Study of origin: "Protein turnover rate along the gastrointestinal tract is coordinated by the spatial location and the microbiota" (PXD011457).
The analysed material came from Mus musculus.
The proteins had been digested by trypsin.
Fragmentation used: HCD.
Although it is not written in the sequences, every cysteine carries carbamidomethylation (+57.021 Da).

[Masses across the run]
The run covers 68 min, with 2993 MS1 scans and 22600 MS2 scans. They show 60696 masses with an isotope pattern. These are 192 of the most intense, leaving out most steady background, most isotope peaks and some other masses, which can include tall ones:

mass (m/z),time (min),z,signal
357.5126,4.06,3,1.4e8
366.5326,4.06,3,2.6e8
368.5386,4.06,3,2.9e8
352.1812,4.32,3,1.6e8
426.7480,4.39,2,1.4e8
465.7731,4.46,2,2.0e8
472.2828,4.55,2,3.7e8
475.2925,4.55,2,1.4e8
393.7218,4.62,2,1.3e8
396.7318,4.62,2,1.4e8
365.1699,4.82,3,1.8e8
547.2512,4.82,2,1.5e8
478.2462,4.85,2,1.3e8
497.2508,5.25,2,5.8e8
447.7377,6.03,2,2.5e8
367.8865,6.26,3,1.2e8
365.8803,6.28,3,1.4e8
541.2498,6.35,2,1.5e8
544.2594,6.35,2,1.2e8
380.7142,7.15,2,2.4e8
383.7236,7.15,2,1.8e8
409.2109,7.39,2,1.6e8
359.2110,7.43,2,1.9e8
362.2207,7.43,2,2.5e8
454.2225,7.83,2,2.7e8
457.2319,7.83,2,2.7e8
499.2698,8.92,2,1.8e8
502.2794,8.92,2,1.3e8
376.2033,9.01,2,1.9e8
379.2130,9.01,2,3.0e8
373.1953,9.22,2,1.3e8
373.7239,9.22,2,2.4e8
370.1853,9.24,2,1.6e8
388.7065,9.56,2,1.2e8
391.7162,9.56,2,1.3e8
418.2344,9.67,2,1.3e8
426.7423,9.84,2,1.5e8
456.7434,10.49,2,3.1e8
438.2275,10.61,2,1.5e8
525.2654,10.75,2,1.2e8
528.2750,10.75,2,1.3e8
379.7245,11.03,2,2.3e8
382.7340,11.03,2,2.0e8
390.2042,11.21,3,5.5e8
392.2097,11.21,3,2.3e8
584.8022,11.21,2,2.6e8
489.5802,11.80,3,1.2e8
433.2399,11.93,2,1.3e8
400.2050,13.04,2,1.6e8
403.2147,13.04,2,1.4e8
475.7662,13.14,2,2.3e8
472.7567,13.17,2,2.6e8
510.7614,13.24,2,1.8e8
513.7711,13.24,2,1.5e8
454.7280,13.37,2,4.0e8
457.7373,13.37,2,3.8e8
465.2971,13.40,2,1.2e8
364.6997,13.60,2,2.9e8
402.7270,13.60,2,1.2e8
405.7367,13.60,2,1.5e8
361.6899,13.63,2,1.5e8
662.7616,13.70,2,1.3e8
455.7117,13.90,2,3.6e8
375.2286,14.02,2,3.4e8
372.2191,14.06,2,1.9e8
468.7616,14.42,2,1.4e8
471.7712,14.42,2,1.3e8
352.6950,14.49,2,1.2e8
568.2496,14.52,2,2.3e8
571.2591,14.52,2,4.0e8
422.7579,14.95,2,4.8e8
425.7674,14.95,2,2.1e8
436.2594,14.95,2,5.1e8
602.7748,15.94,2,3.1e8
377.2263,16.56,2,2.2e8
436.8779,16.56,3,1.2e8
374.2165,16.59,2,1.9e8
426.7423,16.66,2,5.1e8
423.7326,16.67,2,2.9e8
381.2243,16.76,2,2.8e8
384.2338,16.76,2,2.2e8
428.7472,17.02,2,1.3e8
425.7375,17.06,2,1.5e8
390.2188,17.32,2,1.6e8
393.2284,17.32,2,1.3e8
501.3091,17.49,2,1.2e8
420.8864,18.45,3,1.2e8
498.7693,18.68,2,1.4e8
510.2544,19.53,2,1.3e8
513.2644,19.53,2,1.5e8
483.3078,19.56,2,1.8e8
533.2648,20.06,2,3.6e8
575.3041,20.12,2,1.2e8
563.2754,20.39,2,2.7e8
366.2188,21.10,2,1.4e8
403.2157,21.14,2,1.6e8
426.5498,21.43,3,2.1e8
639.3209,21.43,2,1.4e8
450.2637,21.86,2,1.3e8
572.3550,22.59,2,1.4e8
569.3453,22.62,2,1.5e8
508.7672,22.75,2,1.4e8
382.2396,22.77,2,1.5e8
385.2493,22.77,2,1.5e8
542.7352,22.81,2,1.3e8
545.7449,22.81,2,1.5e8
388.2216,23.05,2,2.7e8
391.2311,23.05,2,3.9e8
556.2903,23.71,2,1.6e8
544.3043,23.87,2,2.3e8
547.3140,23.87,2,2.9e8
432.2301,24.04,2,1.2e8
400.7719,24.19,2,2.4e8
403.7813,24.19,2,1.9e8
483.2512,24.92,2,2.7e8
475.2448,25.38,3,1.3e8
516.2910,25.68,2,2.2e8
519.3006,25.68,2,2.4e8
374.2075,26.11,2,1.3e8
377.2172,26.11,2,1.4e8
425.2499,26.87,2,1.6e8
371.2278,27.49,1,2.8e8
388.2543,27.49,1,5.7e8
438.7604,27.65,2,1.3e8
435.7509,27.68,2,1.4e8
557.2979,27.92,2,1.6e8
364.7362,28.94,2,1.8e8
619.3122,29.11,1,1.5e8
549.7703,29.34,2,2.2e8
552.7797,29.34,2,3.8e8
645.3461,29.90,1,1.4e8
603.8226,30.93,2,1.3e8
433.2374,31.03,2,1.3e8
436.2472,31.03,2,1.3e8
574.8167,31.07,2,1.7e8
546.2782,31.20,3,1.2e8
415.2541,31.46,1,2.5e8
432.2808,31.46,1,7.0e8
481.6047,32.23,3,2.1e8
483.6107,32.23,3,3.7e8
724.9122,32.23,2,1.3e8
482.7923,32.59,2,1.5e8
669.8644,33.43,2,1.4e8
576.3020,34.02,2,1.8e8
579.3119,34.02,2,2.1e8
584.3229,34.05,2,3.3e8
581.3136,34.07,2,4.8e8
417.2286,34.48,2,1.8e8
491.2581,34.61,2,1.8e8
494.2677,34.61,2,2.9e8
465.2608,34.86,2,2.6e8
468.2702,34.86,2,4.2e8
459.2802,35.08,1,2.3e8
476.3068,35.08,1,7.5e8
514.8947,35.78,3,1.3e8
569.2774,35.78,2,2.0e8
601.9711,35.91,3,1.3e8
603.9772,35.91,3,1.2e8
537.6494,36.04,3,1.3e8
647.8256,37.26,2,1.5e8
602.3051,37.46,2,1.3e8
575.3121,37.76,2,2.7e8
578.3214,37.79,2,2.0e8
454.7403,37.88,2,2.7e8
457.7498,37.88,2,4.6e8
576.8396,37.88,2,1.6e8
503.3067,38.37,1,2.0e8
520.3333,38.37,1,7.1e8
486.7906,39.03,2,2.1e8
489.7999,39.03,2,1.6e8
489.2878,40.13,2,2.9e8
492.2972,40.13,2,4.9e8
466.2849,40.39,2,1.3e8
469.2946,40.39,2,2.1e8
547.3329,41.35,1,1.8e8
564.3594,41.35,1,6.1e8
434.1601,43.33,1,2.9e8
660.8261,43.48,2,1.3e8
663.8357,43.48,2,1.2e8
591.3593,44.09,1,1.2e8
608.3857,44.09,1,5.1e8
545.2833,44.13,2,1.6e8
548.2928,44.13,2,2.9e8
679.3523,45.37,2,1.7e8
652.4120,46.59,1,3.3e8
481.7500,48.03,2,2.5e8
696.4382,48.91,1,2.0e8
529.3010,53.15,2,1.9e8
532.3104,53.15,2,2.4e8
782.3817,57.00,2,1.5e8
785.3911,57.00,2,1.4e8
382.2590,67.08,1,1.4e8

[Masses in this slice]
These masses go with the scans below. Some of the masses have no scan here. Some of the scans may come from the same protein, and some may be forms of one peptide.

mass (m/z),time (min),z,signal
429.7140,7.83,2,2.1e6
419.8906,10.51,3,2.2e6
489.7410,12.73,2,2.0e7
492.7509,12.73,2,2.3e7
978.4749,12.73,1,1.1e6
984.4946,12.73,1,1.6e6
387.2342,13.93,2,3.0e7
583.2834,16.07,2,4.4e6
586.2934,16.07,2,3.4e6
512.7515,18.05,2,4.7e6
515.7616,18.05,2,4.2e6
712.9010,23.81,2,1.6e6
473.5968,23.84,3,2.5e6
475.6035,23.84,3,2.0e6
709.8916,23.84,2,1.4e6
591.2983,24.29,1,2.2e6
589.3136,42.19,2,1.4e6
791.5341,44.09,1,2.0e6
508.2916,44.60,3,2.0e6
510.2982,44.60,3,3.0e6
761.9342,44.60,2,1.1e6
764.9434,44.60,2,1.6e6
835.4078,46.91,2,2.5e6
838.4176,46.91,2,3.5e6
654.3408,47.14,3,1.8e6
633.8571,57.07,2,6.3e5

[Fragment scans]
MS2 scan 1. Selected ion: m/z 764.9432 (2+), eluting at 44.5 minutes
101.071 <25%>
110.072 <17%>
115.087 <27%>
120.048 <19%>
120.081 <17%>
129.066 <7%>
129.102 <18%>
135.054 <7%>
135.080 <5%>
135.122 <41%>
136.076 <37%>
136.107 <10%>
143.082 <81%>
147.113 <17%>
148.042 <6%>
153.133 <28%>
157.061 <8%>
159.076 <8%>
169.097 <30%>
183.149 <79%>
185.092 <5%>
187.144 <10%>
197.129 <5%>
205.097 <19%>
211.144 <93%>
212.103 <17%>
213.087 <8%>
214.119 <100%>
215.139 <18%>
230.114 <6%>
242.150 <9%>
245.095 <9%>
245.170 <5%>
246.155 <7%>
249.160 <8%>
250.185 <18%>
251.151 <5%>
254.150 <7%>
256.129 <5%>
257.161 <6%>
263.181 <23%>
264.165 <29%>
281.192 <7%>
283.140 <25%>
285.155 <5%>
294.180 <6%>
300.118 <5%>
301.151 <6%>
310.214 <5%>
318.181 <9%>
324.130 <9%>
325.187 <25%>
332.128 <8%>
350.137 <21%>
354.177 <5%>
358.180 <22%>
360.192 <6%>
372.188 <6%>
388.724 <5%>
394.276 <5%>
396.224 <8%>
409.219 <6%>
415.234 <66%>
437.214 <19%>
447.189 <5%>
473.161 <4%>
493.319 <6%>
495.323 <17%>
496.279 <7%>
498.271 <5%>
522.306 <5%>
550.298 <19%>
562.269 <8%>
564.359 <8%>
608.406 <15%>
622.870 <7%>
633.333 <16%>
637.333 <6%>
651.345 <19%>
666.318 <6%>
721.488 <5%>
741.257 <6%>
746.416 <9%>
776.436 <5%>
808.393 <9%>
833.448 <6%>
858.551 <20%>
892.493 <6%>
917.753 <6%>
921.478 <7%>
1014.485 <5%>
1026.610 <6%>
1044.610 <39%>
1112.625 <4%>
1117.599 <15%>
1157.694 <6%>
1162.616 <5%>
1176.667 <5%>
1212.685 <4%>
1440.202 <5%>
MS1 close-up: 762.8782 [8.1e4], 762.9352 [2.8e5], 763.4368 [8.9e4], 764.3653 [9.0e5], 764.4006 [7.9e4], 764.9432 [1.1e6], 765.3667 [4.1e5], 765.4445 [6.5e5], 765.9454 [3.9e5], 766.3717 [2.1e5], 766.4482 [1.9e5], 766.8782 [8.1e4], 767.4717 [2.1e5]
Assignment: AAAASLGEHILTLQK[Label:13C(6)] (confidence 0.99)
Peaks accounted for: 153.133 (y1+), 281.192 (y2+), 394.276 (y3+), 495.323 (y4+), 608.406 (y5+), 721.488 (y6+), 858.551 (y7+), 1044.610 (y9+), 1157.694 (y10+), 622.870 (y11++), 143.082 (b2+), 214.119 (b3+), 285.155 (b4+), 372.188 (b5+), 808.393 (b9+), 921.478 (b10+), 135.122 (y1-H2O+), 136.107 (y1-NH3+), 263.181 (y2-H2O+), 264.165 (y2-NH3+), 1026.610 (y9-H2O+), 354.177 (b5-H2O+), 1117.599 (b12-H2O+), 115.087 (a2+), 257.161 (a4+), 212.103 (internal AAS-H2O), 230.114 (internal AAS), 301.151 (internal AAAS), 324.130 (internal GEH), 437.214 (internal LGEH), 101.071 (immonium Q), 110.072 (immonium H)

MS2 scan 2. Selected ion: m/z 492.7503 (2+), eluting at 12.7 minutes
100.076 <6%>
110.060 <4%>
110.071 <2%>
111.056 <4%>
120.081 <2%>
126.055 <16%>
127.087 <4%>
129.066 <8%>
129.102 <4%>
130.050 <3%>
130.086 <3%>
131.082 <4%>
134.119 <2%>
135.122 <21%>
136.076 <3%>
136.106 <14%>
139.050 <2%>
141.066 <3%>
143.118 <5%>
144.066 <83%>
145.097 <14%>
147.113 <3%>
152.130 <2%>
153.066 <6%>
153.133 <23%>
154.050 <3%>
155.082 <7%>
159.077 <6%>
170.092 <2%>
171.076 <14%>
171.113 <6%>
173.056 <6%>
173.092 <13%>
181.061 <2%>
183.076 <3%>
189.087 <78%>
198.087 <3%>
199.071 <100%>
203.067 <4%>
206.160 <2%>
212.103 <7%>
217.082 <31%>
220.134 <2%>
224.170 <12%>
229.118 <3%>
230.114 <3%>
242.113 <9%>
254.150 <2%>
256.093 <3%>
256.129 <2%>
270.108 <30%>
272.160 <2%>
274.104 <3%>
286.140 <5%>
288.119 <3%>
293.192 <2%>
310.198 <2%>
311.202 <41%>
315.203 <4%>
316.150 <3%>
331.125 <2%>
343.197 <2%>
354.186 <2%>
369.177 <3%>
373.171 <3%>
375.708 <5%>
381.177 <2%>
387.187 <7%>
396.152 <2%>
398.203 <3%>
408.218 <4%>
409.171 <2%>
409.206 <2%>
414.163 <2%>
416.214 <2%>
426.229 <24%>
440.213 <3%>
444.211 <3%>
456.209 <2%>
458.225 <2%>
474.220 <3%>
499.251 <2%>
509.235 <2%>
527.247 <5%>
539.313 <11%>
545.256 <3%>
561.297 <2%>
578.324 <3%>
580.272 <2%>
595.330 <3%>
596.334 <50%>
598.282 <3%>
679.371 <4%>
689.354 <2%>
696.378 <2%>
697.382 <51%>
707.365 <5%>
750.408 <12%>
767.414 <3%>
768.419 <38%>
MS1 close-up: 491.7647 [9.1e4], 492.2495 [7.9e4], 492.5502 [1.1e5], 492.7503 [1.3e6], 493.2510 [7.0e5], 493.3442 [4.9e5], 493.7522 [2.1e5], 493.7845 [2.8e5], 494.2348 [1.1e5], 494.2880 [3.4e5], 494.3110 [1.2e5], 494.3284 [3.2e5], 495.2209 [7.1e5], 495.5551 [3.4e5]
Assignment: DTATGLDSAK[Label:13C(6)] (confidence 0.99)
Peaks accounted for: 153.133 (y1+), 224.170 (y2+), 311.202 (y3+), 426.229 (y4+), 539.313 (y5+), 596.334 (y6+), 697.382 (y7+), 768.419 (y8+), 217.082 (b2+), 288.119 (b3+), 135.122 (y1-H2O+), 136.106 (y1-NH3+), 206.160 (y2-H2O+), 293.192 (y3-H2O+), 408.218 (y4-H2O+), 409.206 (y4-NH3+), 578.324 (y6-H2O+), 679.371 (y7-H2O+), 750.408 (y8-H2O+), 375.708 (y8-H2O++), 199.071 (b2-H2O+), 270.108 (b3-H2O+), 189.087 (a2+), 131.082 (internal TG-CO), 141.066 (internal TG-H2O), 143.118 (internal GL-CO), 145.097 (internal TA-CO), 155.082 (internal TA-H2O), 159.077 (internal TG), 171.113 (internal GL), 173.092 (internal TA), 203.067 (internal DS), 212.103 (internal ATG-H2O), 229.118 (internal LD), 230.114 (internal ATG), 254.150 (internal TGL-H2O), 256.093 (internal DSA-H2O), 272.160 (internal TGL), 274.104 (internal DSA), 286.140 (internal GLD), 316.150 (internal LDS), 343.197 (internal ATGL), 373.171 (internal GLDS), 387.187 (internal TGLD)

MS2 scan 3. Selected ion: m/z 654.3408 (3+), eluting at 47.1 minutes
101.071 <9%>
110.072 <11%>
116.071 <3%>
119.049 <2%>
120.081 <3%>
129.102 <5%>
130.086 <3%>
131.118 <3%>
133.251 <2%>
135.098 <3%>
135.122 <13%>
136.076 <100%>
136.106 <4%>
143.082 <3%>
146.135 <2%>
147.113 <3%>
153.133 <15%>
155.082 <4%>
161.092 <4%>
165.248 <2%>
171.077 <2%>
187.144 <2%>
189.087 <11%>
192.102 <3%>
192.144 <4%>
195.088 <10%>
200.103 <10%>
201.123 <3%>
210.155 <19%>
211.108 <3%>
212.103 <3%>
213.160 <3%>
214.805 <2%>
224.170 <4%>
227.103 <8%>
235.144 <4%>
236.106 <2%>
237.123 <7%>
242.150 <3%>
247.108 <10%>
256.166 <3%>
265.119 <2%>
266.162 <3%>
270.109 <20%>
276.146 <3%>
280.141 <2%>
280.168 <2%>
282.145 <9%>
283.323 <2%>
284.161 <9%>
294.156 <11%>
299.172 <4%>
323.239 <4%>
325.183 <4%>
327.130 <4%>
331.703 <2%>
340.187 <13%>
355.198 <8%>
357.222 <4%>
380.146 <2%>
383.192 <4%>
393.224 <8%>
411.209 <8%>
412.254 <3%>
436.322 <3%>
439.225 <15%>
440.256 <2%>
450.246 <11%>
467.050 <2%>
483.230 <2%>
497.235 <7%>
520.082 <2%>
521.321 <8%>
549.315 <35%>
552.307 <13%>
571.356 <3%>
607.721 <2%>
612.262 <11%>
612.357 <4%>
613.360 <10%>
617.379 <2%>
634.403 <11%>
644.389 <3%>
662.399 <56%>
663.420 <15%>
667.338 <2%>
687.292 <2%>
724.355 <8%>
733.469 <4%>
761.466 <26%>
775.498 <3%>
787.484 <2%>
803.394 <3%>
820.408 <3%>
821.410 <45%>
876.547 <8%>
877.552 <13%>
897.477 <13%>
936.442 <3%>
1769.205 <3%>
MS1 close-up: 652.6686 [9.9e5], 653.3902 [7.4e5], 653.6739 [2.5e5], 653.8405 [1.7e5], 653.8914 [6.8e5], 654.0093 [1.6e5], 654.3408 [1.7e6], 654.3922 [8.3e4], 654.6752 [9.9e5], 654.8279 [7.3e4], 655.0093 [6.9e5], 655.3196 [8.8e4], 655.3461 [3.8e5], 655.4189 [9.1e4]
Assignment: HGVVGVLVYTDPGDINDGK[Label:13C(6)] (confidence 0.99)
Peaks accounted for: 153.133 (y1+), 210.155 (y2+), 325.183 (y3+), 439.225 (y4+), 552.307 (y5+), 667.338 (y6+), 724.355 (y7+), 821.410 (y8+), 411.209 (y8++), 936.442 (y9+), 195.088 (b2+), 294.156 (b3+), 393.224 (b4+), 450.246 (b5+), 549.315 (b6+), 662.399 (b7+), 331.703 (b7++), 761.466 (b8+), 135.122 (y1-H2O+), 136.106 (y1-NH3+), 192.144 (y2-H2O+), 211.108 (y4-H2O++), 803.394 (y8-H2O+), 276.146 (b3-H2O+), 644.389 (b7-H2O+), 266.162 (a3+), 521.321 (a6+), 634.403 (a7+), 733.469 (a8+), 155.082 (internal PG), 213.160 (internal VL), 237.123 (internal YT-CO), 247.108 (internal YT-H2O), 256.166 (internal GVV), 265.119 (internal YT), 270.109 (internal DPG), 380.146 (internal YTD), 383.192 (internal PGDI), 497.235 (internal PGDIN), 612.262 (internal PGDIND), 110.072 (immonium H), 136.076 (immonium Y)

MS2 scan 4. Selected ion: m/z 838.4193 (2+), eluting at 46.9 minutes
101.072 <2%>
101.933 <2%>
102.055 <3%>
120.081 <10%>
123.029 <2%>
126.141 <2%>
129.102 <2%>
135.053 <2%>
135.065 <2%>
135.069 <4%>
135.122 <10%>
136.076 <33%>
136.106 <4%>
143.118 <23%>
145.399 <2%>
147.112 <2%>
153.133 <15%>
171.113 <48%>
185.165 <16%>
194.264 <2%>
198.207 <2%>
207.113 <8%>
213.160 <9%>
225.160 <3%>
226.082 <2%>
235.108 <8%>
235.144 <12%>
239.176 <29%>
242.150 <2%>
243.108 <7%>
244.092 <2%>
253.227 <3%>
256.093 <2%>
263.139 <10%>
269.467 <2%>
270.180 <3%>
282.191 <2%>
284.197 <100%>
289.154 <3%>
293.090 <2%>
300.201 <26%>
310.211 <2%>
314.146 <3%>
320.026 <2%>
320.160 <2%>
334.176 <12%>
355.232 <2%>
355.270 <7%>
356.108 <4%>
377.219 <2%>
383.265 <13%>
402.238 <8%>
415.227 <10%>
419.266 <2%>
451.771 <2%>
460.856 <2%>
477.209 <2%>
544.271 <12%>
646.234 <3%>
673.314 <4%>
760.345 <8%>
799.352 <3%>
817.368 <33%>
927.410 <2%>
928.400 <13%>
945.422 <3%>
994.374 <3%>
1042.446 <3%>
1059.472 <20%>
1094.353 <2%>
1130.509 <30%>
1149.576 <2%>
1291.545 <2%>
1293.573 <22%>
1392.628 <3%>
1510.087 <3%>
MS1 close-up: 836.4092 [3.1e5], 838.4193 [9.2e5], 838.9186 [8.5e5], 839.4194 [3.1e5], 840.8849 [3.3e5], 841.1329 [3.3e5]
Assignment: GLLVYANQGSEEDFK[Label:13C(6)] (confidence 0.99)
Peaks accounted for: 153.133 (y1+), 300.201 (y2+), 415.227 (y3+), 544.271 (y4+), 673.314 (y5+), 760.345 (y6+), 817.368 (y7+), 945.422 (y8+), 1059.472 (y9+), 1130.509 (y10+), 1293.573 (y11+), 1392.628 (y12+), 171.113 (b2+), 284.197 (b3+), 383.265 (b4+), 135.122 (y1-H2O+), 136.106 (y1-NH3+), 282.191 (y2-H2O+), 799.352 (y7-H2O+), 927.410 (y8-H2O+), 928.400 (y8-NH3+), 1042.446 (y9-NH3+), 143.118 (a2+), 355.270 (a4+), 185.165 (internal LV-CO), 207.113 (internal YA-CO), 213.160 (internal LV), 235.108 (internal YA), 235.144 (internal VY-CO), 243.108 (internal NQ), 263.139 (internal VY), 314.146 (internal ANQ), 334.176 (internal VYA), 477.209 (internal YANQ), 101.072 (immonium Q), 102.055 (immonium E), 120.081 (immonium F), 136.076 (immonium Y)

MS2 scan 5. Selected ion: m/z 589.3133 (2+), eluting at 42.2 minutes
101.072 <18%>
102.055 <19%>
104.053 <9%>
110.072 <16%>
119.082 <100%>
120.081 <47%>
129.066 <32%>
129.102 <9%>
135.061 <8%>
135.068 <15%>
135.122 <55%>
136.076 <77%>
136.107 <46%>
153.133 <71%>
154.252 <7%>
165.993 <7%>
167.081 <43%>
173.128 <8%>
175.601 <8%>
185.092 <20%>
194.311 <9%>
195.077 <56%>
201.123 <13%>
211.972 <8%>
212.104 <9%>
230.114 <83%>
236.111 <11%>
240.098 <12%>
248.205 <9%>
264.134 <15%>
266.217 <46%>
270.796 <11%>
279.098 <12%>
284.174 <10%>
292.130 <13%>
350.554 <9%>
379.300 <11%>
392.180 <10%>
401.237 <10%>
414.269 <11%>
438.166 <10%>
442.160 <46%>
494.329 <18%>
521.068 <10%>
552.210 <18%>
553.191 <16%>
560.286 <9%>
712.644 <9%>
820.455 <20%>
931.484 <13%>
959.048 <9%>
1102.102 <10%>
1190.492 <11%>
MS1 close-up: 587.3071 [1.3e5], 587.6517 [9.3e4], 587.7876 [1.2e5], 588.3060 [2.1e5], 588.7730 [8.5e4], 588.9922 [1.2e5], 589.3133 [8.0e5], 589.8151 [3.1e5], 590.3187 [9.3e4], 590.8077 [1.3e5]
Assignment: TQQYYDILK[Label:13C(6)] (confidence 0.99)
Peaks accounted for: 153.133 (y1+), 266.217 (y2+), 379.300 (y3+), 494.329 (y4+), 820.455 (y6+), 230.114 (b2+), 135.122 (y1-H2O+), 136.107 (y1-NH3+), 248.205 (y2-H2O+), 931.484 (y7-NH3+), 212.104 (b2-H2O+), 392.180 (internal YDI), 442.160 (internal YYD), 101.072 (immonium Q), 136.076 (immonium Y)

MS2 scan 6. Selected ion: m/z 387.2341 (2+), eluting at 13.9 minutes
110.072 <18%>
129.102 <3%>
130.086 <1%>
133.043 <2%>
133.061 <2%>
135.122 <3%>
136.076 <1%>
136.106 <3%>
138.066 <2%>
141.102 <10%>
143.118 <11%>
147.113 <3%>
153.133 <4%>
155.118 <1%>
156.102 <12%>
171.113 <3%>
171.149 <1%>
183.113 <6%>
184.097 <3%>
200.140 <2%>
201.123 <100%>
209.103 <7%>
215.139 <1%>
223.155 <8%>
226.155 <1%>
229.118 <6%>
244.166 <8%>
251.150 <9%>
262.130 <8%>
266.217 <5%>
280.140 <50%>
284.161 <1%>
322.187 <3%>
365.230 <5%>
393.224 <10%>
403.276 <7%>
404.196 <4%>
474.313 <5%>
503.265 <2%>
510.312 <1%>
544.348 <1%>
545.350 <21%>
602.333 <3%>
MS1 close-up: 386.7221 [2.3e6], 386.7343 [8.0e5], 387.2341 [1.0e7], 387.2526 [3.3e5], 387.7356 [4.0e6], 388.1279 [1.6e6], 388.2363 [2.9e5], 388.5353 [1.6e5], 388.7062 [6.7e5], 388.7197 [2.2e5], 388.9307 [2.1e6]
Assignment: DIAAHIK[Label:13C(6)] (confidence 0.99)
Peaks accounted for: 153.133 (y1+), 266.217 (y2+), 403.276 (y3+), 474.313 (y4+), 545.350 (y5+), 229.118 (b2+), 135.122 (y1-H2O+), 136.106 (y1-NH3+), 201.123 (a2+), 209.103 (internal AH), 223.155 (internal HI-CO), 251.150 (internal HI), 280.140 (internal AAH), 322.187 (internal AHI), 393.224 (internal IAAH), 110.072 (immonium H)

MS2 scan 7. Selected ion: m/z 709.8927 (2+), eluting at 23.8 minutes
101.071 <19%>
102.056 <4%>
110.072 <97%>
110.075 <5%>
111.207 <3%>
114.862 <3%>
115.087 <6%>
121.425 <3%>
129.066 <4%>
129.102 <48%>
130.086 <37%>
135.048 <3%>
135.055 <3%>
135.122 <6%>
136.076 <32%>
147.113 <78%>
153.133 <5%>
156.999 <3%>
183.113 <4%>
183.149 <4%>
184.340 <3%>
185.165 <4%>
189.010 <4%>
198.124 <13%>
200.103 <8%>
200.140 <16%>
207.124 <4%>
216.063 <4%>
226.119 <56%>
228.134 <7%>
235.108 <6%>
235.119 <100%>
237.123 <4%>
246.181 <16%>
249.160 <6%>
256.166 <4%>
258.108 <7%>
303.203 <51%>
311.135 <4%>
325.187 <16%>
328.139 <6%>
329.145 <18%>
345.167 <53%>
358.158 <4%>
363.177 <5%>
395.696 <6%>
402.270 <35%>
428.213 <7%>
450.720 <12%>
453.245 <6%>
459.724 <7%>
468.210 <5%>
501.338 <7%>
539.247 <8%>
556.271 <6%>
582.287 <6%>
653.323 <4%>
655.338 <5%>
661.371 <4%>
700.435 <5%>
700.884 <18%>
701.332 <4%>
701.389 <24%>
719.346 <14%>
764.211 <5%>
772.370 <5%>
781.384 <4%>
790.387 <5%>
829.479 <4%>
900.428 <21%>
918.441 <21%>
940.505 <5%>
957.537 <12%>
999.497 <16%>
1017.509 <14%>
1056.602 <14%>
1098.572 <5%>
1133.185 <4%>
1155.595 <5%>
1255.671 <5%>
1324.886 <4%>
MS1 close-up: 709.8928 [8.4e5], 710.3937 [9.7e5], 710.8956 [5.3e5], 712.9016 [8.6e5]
Assignment: HPQVQEAQVVGVK (confidence 0.99)
Peaks accounted for: 147.113 (y1+), 246.181 (y2+), 303.203 (y3+), 402.270 (y4+), 501.338 (y5+), 700.435 (y7+), 829.479 (y8+), 957.537 (y9+), 1056.602 (y10+), 235.119 (b2+), 363.177 (b3+), 719.346 (b6+), 790.387 (b7+), 395.696 (b7++), 918.441 (b8+), 459.724 (b8++), 1017.509 (b9+), 129.102 (y1-H2O+), 130.086 (y1-NH3+), 940.505 (y9-NH3+), 345.167 (b3-H2O+), 701.332 (b6-H2O+), 772.370 (b7-H2O+), 900.428 (b8-H2O+), 450.720 (b8-H2O++), 999.497 (b9-H2O+), 1098.572 (b10-H2O+), 1155.595 (b11-H2O+), 207.124 (a2+), 700.884 (p-H2O++), 198.124 (internal PQ-CO), 200.103 (internal AQ), 200.140 (internal QV-CO), 226.119 (internal PQ), 228.134 (internal QV), 256.166 (internal VVG), 258.108 (internal QE), 311.135 (internal QEA-H2O), 325.187 (internal PQV), 329.145 (internal QEA), 428.213 (internal VQEA), 453.245 (internal PQVQ), 582.287 (internal PQVQE), 653.323 (internal PQVQEA), 101.071 (immonium Q), 102.056 (immonium E), 110.072 (immonium H), 701.389 (p-H2O++ isotope)

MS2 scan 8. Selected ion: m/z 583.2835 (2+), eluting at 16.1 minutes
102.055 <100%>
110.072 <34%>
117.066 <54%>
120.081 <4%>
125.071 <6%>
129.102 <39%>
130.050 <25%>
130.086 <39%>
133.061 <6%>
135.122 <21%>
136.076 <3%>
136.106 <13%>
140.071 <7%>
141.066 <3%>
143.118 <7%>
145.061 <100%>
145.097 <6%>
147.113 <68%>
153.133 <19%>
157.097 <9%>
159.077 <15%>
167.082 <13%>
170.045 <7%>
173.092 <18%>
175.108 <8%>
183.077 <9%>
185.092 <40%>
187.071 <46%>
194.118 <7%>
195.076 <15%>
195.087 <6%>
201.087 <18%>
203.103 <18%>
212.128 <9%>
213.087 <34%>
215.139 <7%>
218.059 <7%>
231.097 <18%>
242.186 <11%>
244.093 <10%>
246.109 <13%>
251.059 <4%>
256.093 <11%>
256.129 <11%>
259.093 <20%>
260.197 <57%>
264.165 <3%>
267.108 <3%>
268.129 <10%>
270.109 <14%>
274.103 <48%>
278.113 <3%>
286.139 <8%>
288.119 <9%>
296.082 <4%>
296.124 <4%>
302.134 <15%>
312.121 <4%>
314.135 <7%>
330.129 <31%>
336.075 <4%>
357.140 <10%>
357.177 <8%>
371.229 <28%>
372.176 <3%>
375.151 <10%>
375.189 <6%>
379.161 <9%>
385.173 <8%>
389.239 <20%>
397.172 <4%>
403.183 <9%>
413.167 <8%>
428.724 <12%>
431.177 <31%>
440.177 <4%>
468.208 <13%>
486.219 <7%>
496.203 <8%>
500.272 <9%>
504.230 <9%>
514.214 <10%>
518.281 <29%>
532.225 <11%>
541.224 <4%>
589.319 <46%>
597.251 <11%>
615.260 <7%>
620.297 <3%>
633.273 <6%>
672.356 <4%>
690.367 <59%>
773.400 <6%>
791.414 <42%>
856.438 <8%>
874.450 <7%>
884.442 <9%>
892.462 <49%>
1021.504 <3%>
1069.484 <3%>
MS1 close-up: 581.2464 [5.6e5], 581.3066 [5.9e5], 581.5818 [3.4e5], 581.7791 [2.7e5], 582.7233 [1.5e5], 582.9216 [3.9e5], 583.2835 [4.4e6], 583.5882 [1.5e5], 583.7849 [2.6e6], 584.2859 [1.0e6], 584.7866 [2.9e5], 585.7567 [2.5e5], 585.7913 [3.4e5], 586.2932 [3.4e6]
Assignment: SGETTTAEEIK (confidence 0.99)
Peaks accounted for: 147.113 (y1+), 260.197 (y2+), 389.239 (y3+), 518.281 (y4+), 589.319 (y5+), 690.367 (y6+), 791.414 (y7+), 892.462 (y8+), 1021.504 (y9+), 145.061 (b2+), 274.103 (b3+), 375.151 (b4+), 129.102 (y1-H2O+), 130.086 (y1-NH3+), 242.186 (y2-H2O+), 371.229 (y3-H2O+), 500.272 (y4-H2O+), 672.356 (y6-H2O+), 773.400 (y7-H2O+), 874.450 (y8-H2O+), 256.093 (b3-H2O+), 357.140 (b4-H2O+), 117.066 (a2+), 246.109 (a3+), 145.097 (internal TA-CO), 159.077 (internal GE-CO), 173.092 (internal TA), 175.108 (internal TT-CO), 183.077 (internal AE-H2O), 185.092 (internal TT-H2O), 187.071 (internal GE), 201.087 (internal AE), 203.103 (internal TT), 213.087 (internal ET-H2O), 231.097 (internal ET), 259.093 (internal EE), 270.109 (internal GET-H2O), 288.119 (internal GET), 302.134 (internal TAE), 312.121 (internal AEE-H2O), 330.129 (internal AEE), 372.176 (internal EEI), 375.189 (internal TTTA), 403.183 (internal TTAE), 431.177 (internal TAEE), 102.055 (immonium E)

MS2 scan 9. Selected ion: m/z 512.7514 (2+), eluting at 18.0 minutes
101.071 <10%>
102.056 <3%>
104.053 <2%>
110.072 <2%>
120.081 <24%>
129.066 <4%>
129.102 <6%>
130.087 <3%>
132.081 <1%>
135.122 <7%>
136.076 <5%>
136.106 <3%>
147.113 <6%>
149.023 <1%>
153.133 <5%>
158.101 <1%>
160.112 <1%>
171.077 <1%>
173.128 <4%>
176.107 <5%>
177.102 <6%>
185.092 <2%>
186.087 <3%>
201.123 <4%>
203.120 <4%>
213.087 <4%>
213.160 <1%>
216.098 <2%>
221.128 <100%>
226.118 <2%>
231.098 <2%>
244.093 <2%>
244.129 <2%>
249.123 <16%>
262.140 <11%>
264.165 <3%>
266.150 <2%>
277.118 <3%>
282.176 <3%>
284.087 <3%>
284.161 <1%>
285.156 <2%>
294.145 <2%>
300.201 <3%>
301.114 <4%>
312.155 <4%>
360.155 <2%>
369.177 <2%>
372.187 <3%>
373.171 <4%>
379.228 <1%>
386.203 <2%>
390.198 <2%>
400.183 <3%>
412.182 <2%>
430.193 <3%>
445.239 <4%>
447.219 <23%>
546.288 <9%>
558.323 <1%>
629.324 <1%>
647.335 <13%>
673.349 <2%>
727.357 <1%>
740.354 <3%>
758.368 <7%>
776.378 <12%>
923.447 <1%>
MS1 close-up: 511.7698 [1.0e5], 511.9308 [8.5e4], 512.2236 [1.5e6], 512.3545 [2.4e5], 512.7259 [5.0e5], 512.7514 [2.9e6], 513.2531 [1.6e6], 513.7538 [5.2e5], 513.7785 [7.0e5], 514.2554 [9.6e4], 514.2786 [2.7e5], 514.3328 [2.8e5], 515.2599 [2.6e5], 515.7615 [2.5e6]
Assignment: TFETVGQDK (confidence 0.99)
Peaks accounted for: 147.113 (y1+), 262.140 (y2+), 390.198 (y3+), 447.219 (y4+), 546.288 (y5+), 647.335 (y6+), 776.378 (y7+), 923.447 (y8+), 249.123 (b2+), 129.102 (y1-H2O+), 130.087 (y1-NH3+), 244.129 (y2-H2O+), 372.187 (y3-H2O+), 373.171 (y3-NH3+), 430.193 (y4-NH3+), 629.324 (y6-H2O+), 758.368 (y7-H2O+), 360.155 (b3-H2O+), 221.128 (a2+), 173.128 (internal TV-CO), 186.087 (internal GQ), 201.123 (internal TV), 213.087 (internal ET-H2O), 216.098 (internal QD-CO), 231.098 (internal ET), 244.093 (internal QD), 277.118 (internal FE), 285.156 (internal VGQ), 301.114 (internal GQD), 386.203 (internal TVGQ), 400.183 (internal VGQD), 101.071 (immonium Q), 102.056 (immonium E), 120.081 (immonium F)

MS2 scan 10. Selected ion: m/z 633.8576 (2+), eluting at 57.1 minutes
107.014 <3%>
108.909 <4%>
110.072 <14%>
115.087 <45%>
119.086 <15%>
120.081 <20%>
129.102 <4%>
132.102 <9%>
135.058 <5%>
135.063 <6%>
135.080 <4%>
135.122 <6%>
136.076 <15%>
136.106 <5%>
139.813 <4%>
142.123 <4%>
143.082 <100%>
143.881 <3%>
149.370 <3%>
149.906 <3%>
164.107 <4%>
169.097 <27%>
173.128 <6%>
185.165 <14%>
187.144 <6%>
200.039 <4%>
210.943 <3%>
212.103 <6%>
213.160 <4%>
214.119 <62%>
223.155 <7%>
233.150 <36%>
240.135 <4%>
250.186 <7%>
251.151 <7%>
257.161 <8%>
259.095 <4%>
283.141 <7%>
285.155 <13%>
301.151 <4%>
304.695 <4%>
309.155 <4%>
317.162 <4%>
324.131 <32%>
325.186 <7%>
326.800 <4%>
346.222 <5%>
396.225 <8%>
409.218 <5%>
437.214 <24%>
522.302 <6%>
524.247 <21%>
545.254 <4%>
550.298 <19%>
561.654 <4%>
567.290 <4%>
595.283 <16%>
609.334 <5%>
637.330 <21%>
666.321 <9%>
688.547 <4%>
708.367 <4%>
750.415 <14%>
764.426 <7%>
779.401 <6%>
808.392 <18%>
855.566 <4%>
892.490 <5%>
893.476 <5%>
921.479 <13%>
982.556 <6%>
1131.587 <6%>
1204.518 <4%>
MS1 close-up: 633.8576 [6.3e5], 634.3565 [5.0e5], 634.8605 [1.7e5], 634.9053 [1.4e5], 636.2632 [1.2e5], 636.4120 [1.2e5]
Relative to scan 1, this peptide measures about 262.17 Da lighter. The peaks in common include that scan's b2+, b3+, b4+, b9+ and b10+. Shifted by that mass: scan 1's y3+ to 132.102 (y1+ here), y4+ to 233.150 (y2+ here).
Assignment: AAAASLGEHILTL (confidence 0.99)
Peaks accounted for: 132.102 (y1+), 233.150 (y2+), 982.556 (y9+), 143.082 (b2+), 214.119 (b3+), 285.155 (b4+), 808.392 (b9+), 921.479 (b10+), 764.426 (y7-H2O+), 115.087 (a2+), 257.161 (a4+), 223.155 (internal HI-CO), 251.151 (internal HI), 301.151 (internal AAAS), 324.131 (internal GEH), 437.214 (internal LGEH), 110.072 (immonium H)

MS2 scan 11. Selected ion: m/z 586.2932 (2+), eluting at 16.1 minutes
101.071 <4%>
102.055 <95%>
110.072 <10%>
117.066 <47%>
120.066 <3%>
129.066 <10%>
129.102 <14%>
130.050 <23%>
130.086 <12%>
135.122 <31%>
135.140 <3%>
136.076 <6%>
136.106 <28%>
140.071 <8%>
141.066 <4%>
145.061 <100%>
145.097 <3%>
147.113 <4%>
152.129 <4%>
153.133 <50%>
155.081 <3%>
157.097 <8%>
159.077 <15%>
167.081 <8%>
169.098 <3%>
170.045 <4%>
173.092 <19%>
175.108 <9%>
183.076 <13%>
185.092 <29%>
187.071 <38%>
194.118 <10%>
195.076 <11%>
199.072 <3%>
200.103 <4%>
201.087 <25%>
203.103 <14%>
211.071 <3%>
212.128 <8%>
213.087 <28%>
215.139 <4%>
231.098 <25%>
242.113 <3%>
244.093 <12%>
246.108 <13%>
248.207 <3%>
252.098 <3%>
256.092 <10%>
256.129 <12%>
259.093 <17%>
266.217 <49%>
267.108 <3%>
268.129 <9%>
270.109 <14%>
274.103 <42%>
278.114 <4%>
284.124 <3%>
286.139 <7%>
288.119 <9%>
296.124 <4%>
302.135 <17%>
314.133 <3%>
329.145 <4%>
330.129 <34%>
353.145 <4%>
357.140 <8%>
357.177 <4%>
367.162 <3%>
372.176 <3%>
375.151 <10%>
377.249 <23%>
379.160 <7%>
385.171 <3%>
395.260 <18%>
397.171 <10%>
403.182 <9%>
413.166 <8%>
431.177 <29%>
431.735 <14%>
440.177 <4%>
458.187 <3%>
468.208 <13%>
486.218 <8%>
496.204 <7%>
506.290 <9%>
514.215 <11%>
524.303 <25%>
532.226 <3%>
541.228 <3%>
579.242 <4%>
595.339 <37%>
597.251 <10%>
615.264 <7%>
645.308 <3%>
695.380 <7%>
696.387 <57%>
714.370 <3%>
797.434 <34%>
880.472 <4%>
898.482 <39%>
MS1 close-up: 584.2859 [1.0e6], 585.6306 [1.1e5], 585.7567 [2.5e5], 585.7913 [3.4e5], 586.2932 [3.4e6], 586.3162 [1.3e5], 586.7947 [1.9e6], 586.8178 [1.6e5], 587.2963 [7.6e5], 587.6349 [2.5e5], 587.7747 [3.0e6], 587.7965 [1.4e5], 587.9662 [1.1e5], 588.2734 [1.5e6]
Against scan 8, the neutral mass is about 6.02 Da heavier. The peaks in common include scan 8's b2+, b3+ and b4+. Moved by the same mass: that scan's y1+ to 153.133, y2+ to 266.217, y3+ to 395.260, y4+ to 524.303, y5+ to 595.339.
Assignment: SGETTTAEEIK[Label:13C(6)] (confidence 0.99)
Peaks accounted for: 153.133 (y1+), 266.217 (y2+), 395.260 (y3+), 524.303 (y4+), 595.339 (y5+), 696.387 (y6+), 797.434 (y7+), 898.482 (y8+), 145.061 (b2+), 274.103 (b3+), 375.151 (b4+), 135.122 (y1-H2O+), 136.106 (y1-NH3+), 248.207 (y2-H2O+), 377.249 (y3-H2O+), 506.290 (y4-H2O+), 880.472 (y8-H2O+), 256.092 (b3-H2O+), 357.140 (b4-H2O+), 458.187 (b5-H2O+), 117.066 (a2+), 246.108 (a3+), 145.097 (internal TA-CO), 155.081 (internal TA-H2O), 159.077 (internal GE-CO), 173.092 (internal TA), 175.108 (internal TT-CO), 183.076 (internal AE-H2O), 185.092 (internal TT-H2O), 187.071 (internal GE), 201.087 (internal AE), 203.103 (internal TT), 213.087 (internal ET-H2O), 231.098 (internal ET), 259.093 (internal EE), 270.109 (internal GET-H2O), 284.124 (internal TAE-H2O), 288.119 (internal GET), 302.135 (internal TAE), 330.129 (internal AEE), 372.176 (internal EEI), 403.182 (internal TTAE), 431.177 (internal TAEE), 102.055 (immonium E)

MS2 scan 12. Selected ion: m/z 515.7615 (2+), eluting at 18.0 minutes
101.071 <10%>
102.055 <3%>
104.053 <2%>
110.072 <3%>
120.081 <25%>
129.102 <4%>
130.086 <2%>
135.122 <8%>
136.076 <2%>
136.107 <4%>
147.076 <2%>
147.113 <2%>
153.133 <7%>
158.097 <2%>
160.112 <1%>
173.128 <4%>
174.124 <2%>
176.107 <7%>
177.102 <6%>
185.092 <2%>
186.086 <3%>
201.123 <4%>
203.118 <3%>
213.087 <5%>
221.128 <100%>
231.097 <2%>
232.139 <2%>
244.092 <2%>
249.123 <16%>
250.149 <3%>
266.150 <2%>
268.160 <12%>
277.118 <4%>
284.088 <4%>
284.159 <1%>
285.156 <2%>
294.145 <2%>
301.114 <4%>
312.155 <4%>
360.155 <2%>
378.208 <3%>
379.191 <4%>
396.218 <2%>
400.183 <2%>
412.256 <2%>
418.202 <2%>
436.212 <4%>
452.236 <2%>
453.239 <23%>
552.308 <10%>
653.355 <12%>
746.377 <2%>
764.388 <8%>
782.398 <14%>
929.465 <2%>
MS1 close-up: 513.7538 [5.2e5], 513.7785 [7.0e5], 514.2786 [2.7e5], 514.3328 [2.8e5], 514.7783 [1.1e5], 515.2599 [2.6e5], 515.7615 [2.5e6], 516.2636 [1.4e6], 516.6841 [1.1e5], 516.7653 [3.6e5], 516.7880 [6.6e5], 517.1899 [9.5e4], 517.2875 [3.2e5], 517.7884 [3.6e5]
Compared with scan 9, the neutral mass is about 6.02 Da heavier. Shared peaks include that scan's b2+. Shifted by that mass: scan 9's y1+ to 153.133, y2+ to 268.160, y3+ to 396.218, y4+ to 453.239, y5+ to 552.308.
Assignment: TFETVGQDK[Label:13C(6)] (confidence 0.99)
Peaks accounted for: 153.133 (y1+), 268.160 (y2+), 396.218 (y3+), 453.239 (y4+), 552.308 (y5+), 653.355 (y6+), 782.398 (y7+), 929.465 (y8+), 249.123 (b2+), 135.122 (y1-H2O+), 136.107 (y1-NH3+), 250.149 (y2-H2O+), 378.208 (y3-H2O+), 379.191 (y3-NH3+), 436.212 (y4-NH3+), 764.388 (y7-H2O+), 360.155 (b3-H2O+), 221.128 (a2+), 173.128 (internal TV-CO), 186.086 (internal GQ), 201.123 (internal TV), 213.087 (internal ET-H2O), 231.097 (internal ET), 244.092 (internal QD), 277.118 (internal FE), 285.156 (internal VGQ), 301.114 (internal GQD), 400.183 (internal VGQD), 101.071 (immonium Q), 102.055 (immonium E), 120.081 (immonium F)

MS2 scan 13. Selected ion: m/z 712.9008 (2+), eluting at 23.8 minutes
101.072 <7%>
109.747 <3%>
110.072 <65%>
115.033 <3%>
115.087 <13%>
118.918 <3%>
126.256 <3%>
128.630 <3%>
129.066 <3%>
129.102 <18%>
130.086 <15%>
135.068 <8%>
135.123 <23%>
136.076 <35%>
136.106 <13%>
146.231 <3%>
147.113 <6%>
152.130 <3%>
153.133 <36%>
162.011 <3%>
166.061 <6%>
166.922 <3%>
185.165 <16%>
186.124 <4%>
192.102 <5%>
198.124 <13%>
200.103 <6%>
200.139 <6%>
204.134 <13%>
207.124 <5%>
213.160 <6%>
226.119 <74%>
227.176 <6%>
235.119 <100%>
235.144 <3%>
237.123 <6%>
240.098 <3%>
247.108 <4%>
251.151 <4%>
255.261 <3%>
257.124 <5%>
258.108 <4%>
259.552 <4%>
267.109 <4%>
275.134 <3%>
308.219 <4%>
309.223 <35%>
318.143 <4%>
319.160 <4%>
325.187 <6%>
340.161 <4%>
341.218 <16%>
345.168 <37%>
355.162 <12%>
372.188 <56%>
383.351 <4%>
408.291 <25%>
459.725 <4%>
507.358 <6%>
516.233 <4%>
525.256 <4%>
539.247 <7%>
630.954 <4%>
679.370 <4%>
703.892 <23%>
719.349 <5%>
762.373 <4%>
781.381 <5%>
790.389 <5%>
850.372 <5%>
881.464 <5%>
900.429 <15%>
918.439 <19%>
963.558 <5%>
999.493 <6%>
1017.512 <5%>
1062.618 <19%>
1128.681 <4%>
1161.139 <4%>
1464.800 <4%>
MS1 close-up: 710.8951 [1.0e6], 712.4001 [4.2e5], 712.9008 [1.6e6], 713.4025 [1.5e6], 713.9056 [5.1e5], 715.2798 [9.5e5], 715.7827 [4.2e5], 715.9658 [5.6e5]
Compared with scan 7, this peptide measures about 6.02 Da heavier. The peaks in common include that scan's b2+, b6+, b7+, b8+, b8++ and b9+. Moved by the same mass: scan 7's y1+ to 153.133, y3+ to 309.223, y4+ to 408.291, y5+ to 507.358, y9+ to 963.558.
Assignment: HPQVQEAQVVGVK[Label:13C(6)] (confidence 0.99)
Peaks accounted for: 153.133 (y1+), 309.223 (y3+), 408.291 (y4+), 507.358 (y5+), 963.558 (y9+), 1062.618 (y10+), 235.119 (b2+), 719.349 (b6+), 790.389 (b7+), 918.439 (b8+), 459.725 (b8++), 1017.512 (b9+), 135.123 (y1-H2O+), 136.106 (y1-NH3+), 345.168 (b3-H2O+), 900.429 (b8-H2O+), 999.493 (b9-H2O+), 207.124 (a2+), 703.892 (p-H2O++), 198.124 (internal PQ-CO), 200.103 (internal AQ), 226.119 (internal PQ), 240.098 (internal QE-H2O), 258.108 (internal QE), 325.187 (internal PQV), 101.072 (immonium Q), 110.072 (immonium H)

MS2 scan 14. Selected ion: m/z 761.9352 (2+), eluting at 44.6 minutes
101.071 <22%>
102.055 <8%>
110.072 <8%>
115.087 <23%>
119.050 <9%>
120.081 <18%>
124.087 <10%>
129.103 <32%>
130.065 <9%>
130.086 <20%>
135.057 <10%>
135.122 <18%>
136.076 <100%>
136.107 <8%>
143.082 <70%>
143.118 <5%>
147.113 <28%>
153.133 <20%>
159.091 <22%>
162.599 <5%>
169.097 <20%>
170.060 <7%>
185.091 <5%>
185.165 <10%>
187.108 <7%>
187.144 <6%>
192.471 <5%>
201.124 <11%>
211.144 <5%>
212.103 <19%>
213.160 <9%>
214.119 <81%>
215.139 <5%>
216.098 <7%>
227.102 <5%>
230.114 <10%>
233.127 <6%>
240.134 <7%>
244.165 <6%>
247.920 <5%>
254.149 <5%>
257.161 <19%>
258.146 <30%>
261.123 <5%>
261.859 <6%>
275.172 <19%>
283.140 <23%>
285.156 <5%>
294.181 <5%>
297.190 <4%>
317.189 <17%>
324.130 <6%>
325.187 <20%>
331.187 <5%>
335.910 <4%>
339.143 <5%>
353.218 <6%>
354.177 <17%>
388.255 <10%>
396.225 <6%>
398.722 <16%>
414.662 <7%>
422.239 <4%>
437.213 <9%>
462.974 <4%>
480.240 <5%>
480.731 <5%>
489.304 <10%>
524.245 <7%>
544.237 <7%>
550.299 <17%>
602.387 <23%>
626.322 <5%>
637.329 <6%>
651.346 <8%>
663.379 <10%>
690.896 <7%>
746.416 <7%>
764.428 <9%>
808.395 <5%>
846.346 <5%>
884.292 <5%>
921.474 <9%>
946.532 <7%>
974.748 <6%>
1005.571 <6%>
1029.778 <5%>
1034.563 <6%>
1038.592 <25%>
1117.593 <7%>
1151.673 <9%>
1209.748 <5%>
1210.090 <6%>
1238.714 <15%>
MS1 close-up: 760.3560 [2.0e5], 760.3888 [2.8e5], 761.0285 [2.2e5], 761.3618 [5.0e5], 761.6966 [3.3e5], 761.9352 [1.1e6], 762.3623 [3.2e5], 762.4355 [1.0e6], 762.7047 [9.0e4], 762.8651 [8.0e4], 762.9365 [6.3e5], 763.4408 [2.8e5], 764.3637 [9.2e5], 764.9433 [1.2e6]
Relative to scan 1, the neutral mass is about 6.02 Da lighter. Shared peaks include scan 1's b2+, b3+, b4+, b9+ and b10+. Moved by the same mass: scan 1's y1+ to 147.113, y2+ to 275.172, y3+ to 388.255, y4+ to 489.304, y5+ to 602.387.
Assignment: AAAASLGEHILTLQK (confidence 0.99)
Peaks accounted for: 147.113 (y1+), 275.172 (y2+), 388.255 (y3+), 489.304 (y4+), 602.387 (y5+), 1038.592 (y9+), 1151.673 (y10+), 1238.714 (y11+), 690.896 (y13++), 143.082 (b2+), 214.119 (b3+), 285.156 (b4+), 808.395 (b9+), 921.474 (b10+), 1034.563 (b11+), 129.103 (y1-H2O+), 130.086 (y1-NH3+), 257.161 (y2-H2O+), 258.146 (y2-NH3+), 354.177 (b5-H2O+), 1117.593 (b12-H2O+), 115.087 (a2+), 212.103 (internal AAS-H2O), 230.114 (internal AAS), 324.130 (internal GEH), 437.213 (internal LGEH), 101.071 (immonium Q), 102.055 (immonium E), 110.072 (immonium H)

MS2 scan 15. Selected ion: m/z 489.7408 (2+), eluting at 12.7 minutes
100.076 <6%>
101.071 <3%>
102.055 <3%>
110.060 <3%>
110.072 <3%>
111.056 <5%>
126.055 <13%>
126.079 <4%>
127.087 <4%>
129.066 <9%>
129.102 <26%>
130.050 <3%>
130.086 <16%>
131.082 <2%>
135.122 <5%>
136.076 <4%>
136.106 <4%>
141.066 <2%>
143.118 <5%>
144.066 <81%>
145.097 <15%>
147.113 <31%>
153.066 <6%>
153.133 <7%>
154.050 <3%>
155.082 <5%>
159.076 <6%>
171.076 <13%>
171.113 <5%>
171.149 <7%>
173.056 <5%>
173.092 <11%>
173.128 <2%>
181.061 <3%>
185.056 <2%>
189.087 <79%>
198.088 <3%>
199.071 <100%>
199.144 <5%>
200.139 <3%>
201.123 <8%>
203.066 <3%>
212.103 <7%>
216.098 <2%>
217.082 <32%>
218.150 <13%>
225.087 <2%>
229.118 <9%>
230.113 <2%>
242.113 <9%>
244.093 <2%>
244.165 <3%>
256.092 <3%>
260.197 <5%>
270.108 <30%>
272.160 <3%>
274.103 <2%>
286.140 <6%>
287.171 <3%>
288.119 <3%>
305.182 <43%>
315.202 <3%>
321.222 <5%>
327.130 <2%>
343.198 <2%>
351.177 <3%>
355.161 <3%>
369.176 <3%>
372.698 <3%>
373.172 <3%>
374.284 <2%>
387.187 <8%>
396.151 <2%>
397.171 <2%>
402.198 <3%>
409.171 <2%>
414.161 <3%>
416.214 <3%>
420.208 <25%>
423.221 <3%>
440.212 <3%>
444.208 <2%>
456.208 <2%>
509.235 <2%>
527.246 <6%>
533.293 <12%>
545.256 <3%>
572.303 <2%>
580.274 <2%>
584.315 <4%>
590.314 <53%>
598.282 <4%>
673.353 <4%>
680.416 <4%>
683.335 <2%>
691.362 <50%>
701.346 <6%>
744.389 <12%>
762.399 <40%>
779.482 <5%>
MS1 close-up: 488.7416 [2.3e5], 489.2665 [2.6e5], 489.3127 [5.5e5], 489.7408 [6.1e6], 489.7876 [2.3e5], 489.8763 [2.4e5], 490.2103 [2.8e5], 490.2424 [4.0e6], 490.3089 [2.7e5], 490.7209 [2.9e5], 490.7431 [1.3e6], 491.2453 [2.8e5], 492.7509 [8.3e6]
Against scan 2, this peptide measures about 6.02 Da lighter. Shared peaks include that scan's b2+ and b3+. Shifted by that mass: scan 2's y1+ to 147.113, y2+ to 218.150, y3+ to 305.182, y4+ to 420.208, y5+ to 533.293.
Assignment: DTATGLDSAK (confidence 0.99)
Peaks accounted for: 147.113 (y1+), 218.150 (y2+), 305.182 (y3+), 420.208 (y4+), 533.293 (y5+), 590.314 (y6+), 691.362 (y7+), 762.399 (y8+), 217.082 (b2+), 288.119 (b3+), 129.102 (y1-H2O+), 130.086 (y1-NH3+), 200.139 (y2-H2O+), 201.123 (y2-NH3+), 287.171 (y3-H2O+), 402.198 (y4-H2O+), 572.303 (y6-H2O+), 673.353 (y7-H2O+), 744.389 (y8-H2O+), 372.698 (y8-H2O++), 423.221 (y9-H2O++), 199.071 (b2-H2O+), 270.108 (b3-H2O+), 189.087 (a2+), 131.082 (internal TG-CO), 141.066 (internal TG-H2O), 143.118 (internal GL-CO), 145.097 (internal TA-CO), 155.082 (internal TA-H2O), 159.076 (internal TG), 171.113 (internal GL), 173.092 (internal TA), 185.056 (internal DS-H2O), 203.066 (internal DS), 212.103 (internal ATG-H2O), 229.118 (internal LD), 230.113 (internal ATG), 256.092 (internal DSA-H2O), 272.160 (internal TGL), 274.103 (internal DSA), 286.140 (internal GLD), 343.198 (internal ATGL), 373.172 (internal GLDS), 387.187 (internal TGLD)

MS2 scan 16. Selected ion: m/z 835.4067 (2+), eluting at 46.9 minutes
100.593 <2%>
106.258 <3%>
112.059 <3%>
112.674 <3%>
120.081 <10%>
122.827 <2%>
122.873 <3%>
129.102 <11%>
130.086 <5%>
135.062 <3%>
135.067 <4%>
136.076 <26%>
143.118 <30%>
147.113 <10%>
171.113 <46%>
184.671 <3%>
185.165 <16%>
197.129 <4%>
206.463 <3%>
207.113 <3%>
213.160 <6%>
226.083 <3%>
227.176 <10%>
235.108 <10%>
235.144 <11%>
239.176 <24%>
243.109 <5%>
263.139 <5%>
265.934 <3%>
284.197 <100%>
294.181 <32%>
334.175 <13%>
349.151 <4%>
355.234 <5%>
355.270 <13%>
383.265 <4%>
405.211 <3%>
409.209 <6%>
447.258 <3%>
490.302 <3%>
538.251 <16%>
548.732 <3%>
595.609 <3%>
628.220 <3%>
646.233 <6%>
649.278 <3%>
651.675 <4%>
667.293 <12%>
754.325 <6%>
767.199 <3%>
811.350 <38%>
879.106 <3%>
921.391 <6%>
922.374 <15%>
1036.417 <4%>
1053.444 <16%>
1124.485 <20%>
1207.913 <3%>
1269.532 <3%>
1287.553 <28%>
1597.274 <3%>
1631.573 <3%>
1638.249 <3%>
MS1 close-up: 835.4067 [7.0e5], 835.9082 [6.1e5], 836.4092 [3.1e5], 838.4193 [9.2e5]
Against scan 4, the neutral mass is about 6.03 Da lighter. The peaks in common include that scan's b2+, b3+ and b4+. Shifted by that mass: that scan's y1+ to 147.113, y2+ to 294.181, y3+ to 409.209, y4+ to 538.251, y5+ to 667.293.
Assignment: GLLVYANQGSEEDFK (confidence 0.99)
Peaks accounted for: 147.113 (y1+), 294.181 (y2+), 409.209 (y3+), 538.251 (y4+), 667.293 (y5+), 754.325 (y6+), 811.350 (y7+), 1053.444 (y9+), 1124.485 (y10+), 1287.553 (y11+), 171.113 (b2+), 284.197 (b3+), 383.265 (b4+), 129.102 (y1-H2O+), 130.086 (y1-NH3+), 649.278 (y5-H2O+), 921.391 (y8-H2O+), 922.374 (y8-NH3+), 1036.417 (y9-NH3+), 1269.532 (y11-H2O+), 143.118 (a2+), 355.270 (a4+), 185.165 (internal LV-CO), 207.113 (internal YA-CO), 213.160 (internal LV), 227.176 (internal LL), 235.108 (internal YA), 235.144 (internal VY-CO), 243.109 (internal NQ), 263.139 (internal VY), 334.175 (internal VYA), 349.151 (internal YAN), 447.258 (internal LVYA), 120.081 (immonium F), 136.076 (immonium Y)

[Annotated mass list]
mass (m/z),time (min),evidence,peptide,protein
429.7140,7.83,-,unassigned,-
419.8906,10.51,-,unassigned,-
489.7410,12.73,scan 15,DTATGLDSAK,Naaladl1
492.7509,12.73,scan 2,DTATGLDSAK[Label:13C(6)],Naaladl1
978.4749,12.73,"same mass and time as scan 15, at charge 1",DTATGLDSAK,Naaladl1
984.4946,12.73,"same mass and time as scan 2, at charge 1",DTATGLDSAK[Label:13C(6)],Naaladl1
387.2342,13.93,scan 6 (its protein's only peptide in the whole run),DIAAHIK[Label:13C(6)],Dynll1 (rests on one peptide)
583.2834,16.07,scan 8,SGETTTAEEIK,Acsf2
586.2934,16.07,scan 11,SGETTTAEEIK[Label:13C(6)],Acsf2
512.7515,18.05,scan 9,TFETVGQDK,Acsf2
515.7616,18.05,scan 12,TFETVGQDK[Label:13C(6)],Acsf2
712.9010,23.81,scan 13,HPQVQEAQVVGVK[Label:13C(6)],Acsf2
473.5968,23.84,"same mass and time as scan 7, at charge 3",HPQVQEAQVVGVK,Acsf2
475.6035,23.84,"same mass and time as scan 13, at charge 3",HPQVQEAQVVGVK[Label:13C(6)],Acsf2
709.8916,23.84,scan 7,HPQVQEAQVVGVK,Acsf2
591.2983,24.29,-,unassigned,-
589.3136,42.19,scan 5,TQQYYDILK[Label:13C(6)],Acsf2
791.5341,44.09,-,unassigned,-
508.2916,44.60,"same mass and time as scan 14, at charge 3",AAAASLGEHILTLQK,Naaladl1
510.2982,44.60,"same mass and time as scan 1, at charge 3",AAAASLGEHILTLQK[Label:13C(6)],Naaladl1
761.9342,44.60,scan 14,AAAASLGEHILTLQK,Naaladl1
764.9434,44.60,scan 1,AAAASLGEHILTLQK[Label:13C(6)],Naaladl1
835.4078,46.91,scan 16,GLLVYANQGSEEDFK,Naaladl1
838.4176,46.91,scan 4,GLLVYANQGSEEDFK[Label:13C(6)],Naaladl1
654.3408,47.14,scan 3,HGVVGVLVYTDPGDINDGK[Label:13C(6)],Naaladl1
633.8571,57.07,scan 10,AAAASLGEHILTL,Naaladl1

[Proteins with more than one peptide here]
- Scans 1, 2, 3, 4, 10, 14, 15 and 16: 5 peptides of Aminopeptidase NAALADL1 (Naaladl1, Q7M758). These scans cover residues 94-103, 166-180, 213-231 and 635-649 of its 745 residues.
- Scans 5, 7, 8, 9, 11, 12 and 13: 4 peptides of Medium-chain acyl-CoA ligase ACSF2, mitochondrial (Acsf2, Q8VCW8). These scans cover residues 183-191, 479-487, 532-544 and 560-570 of its 615 residues.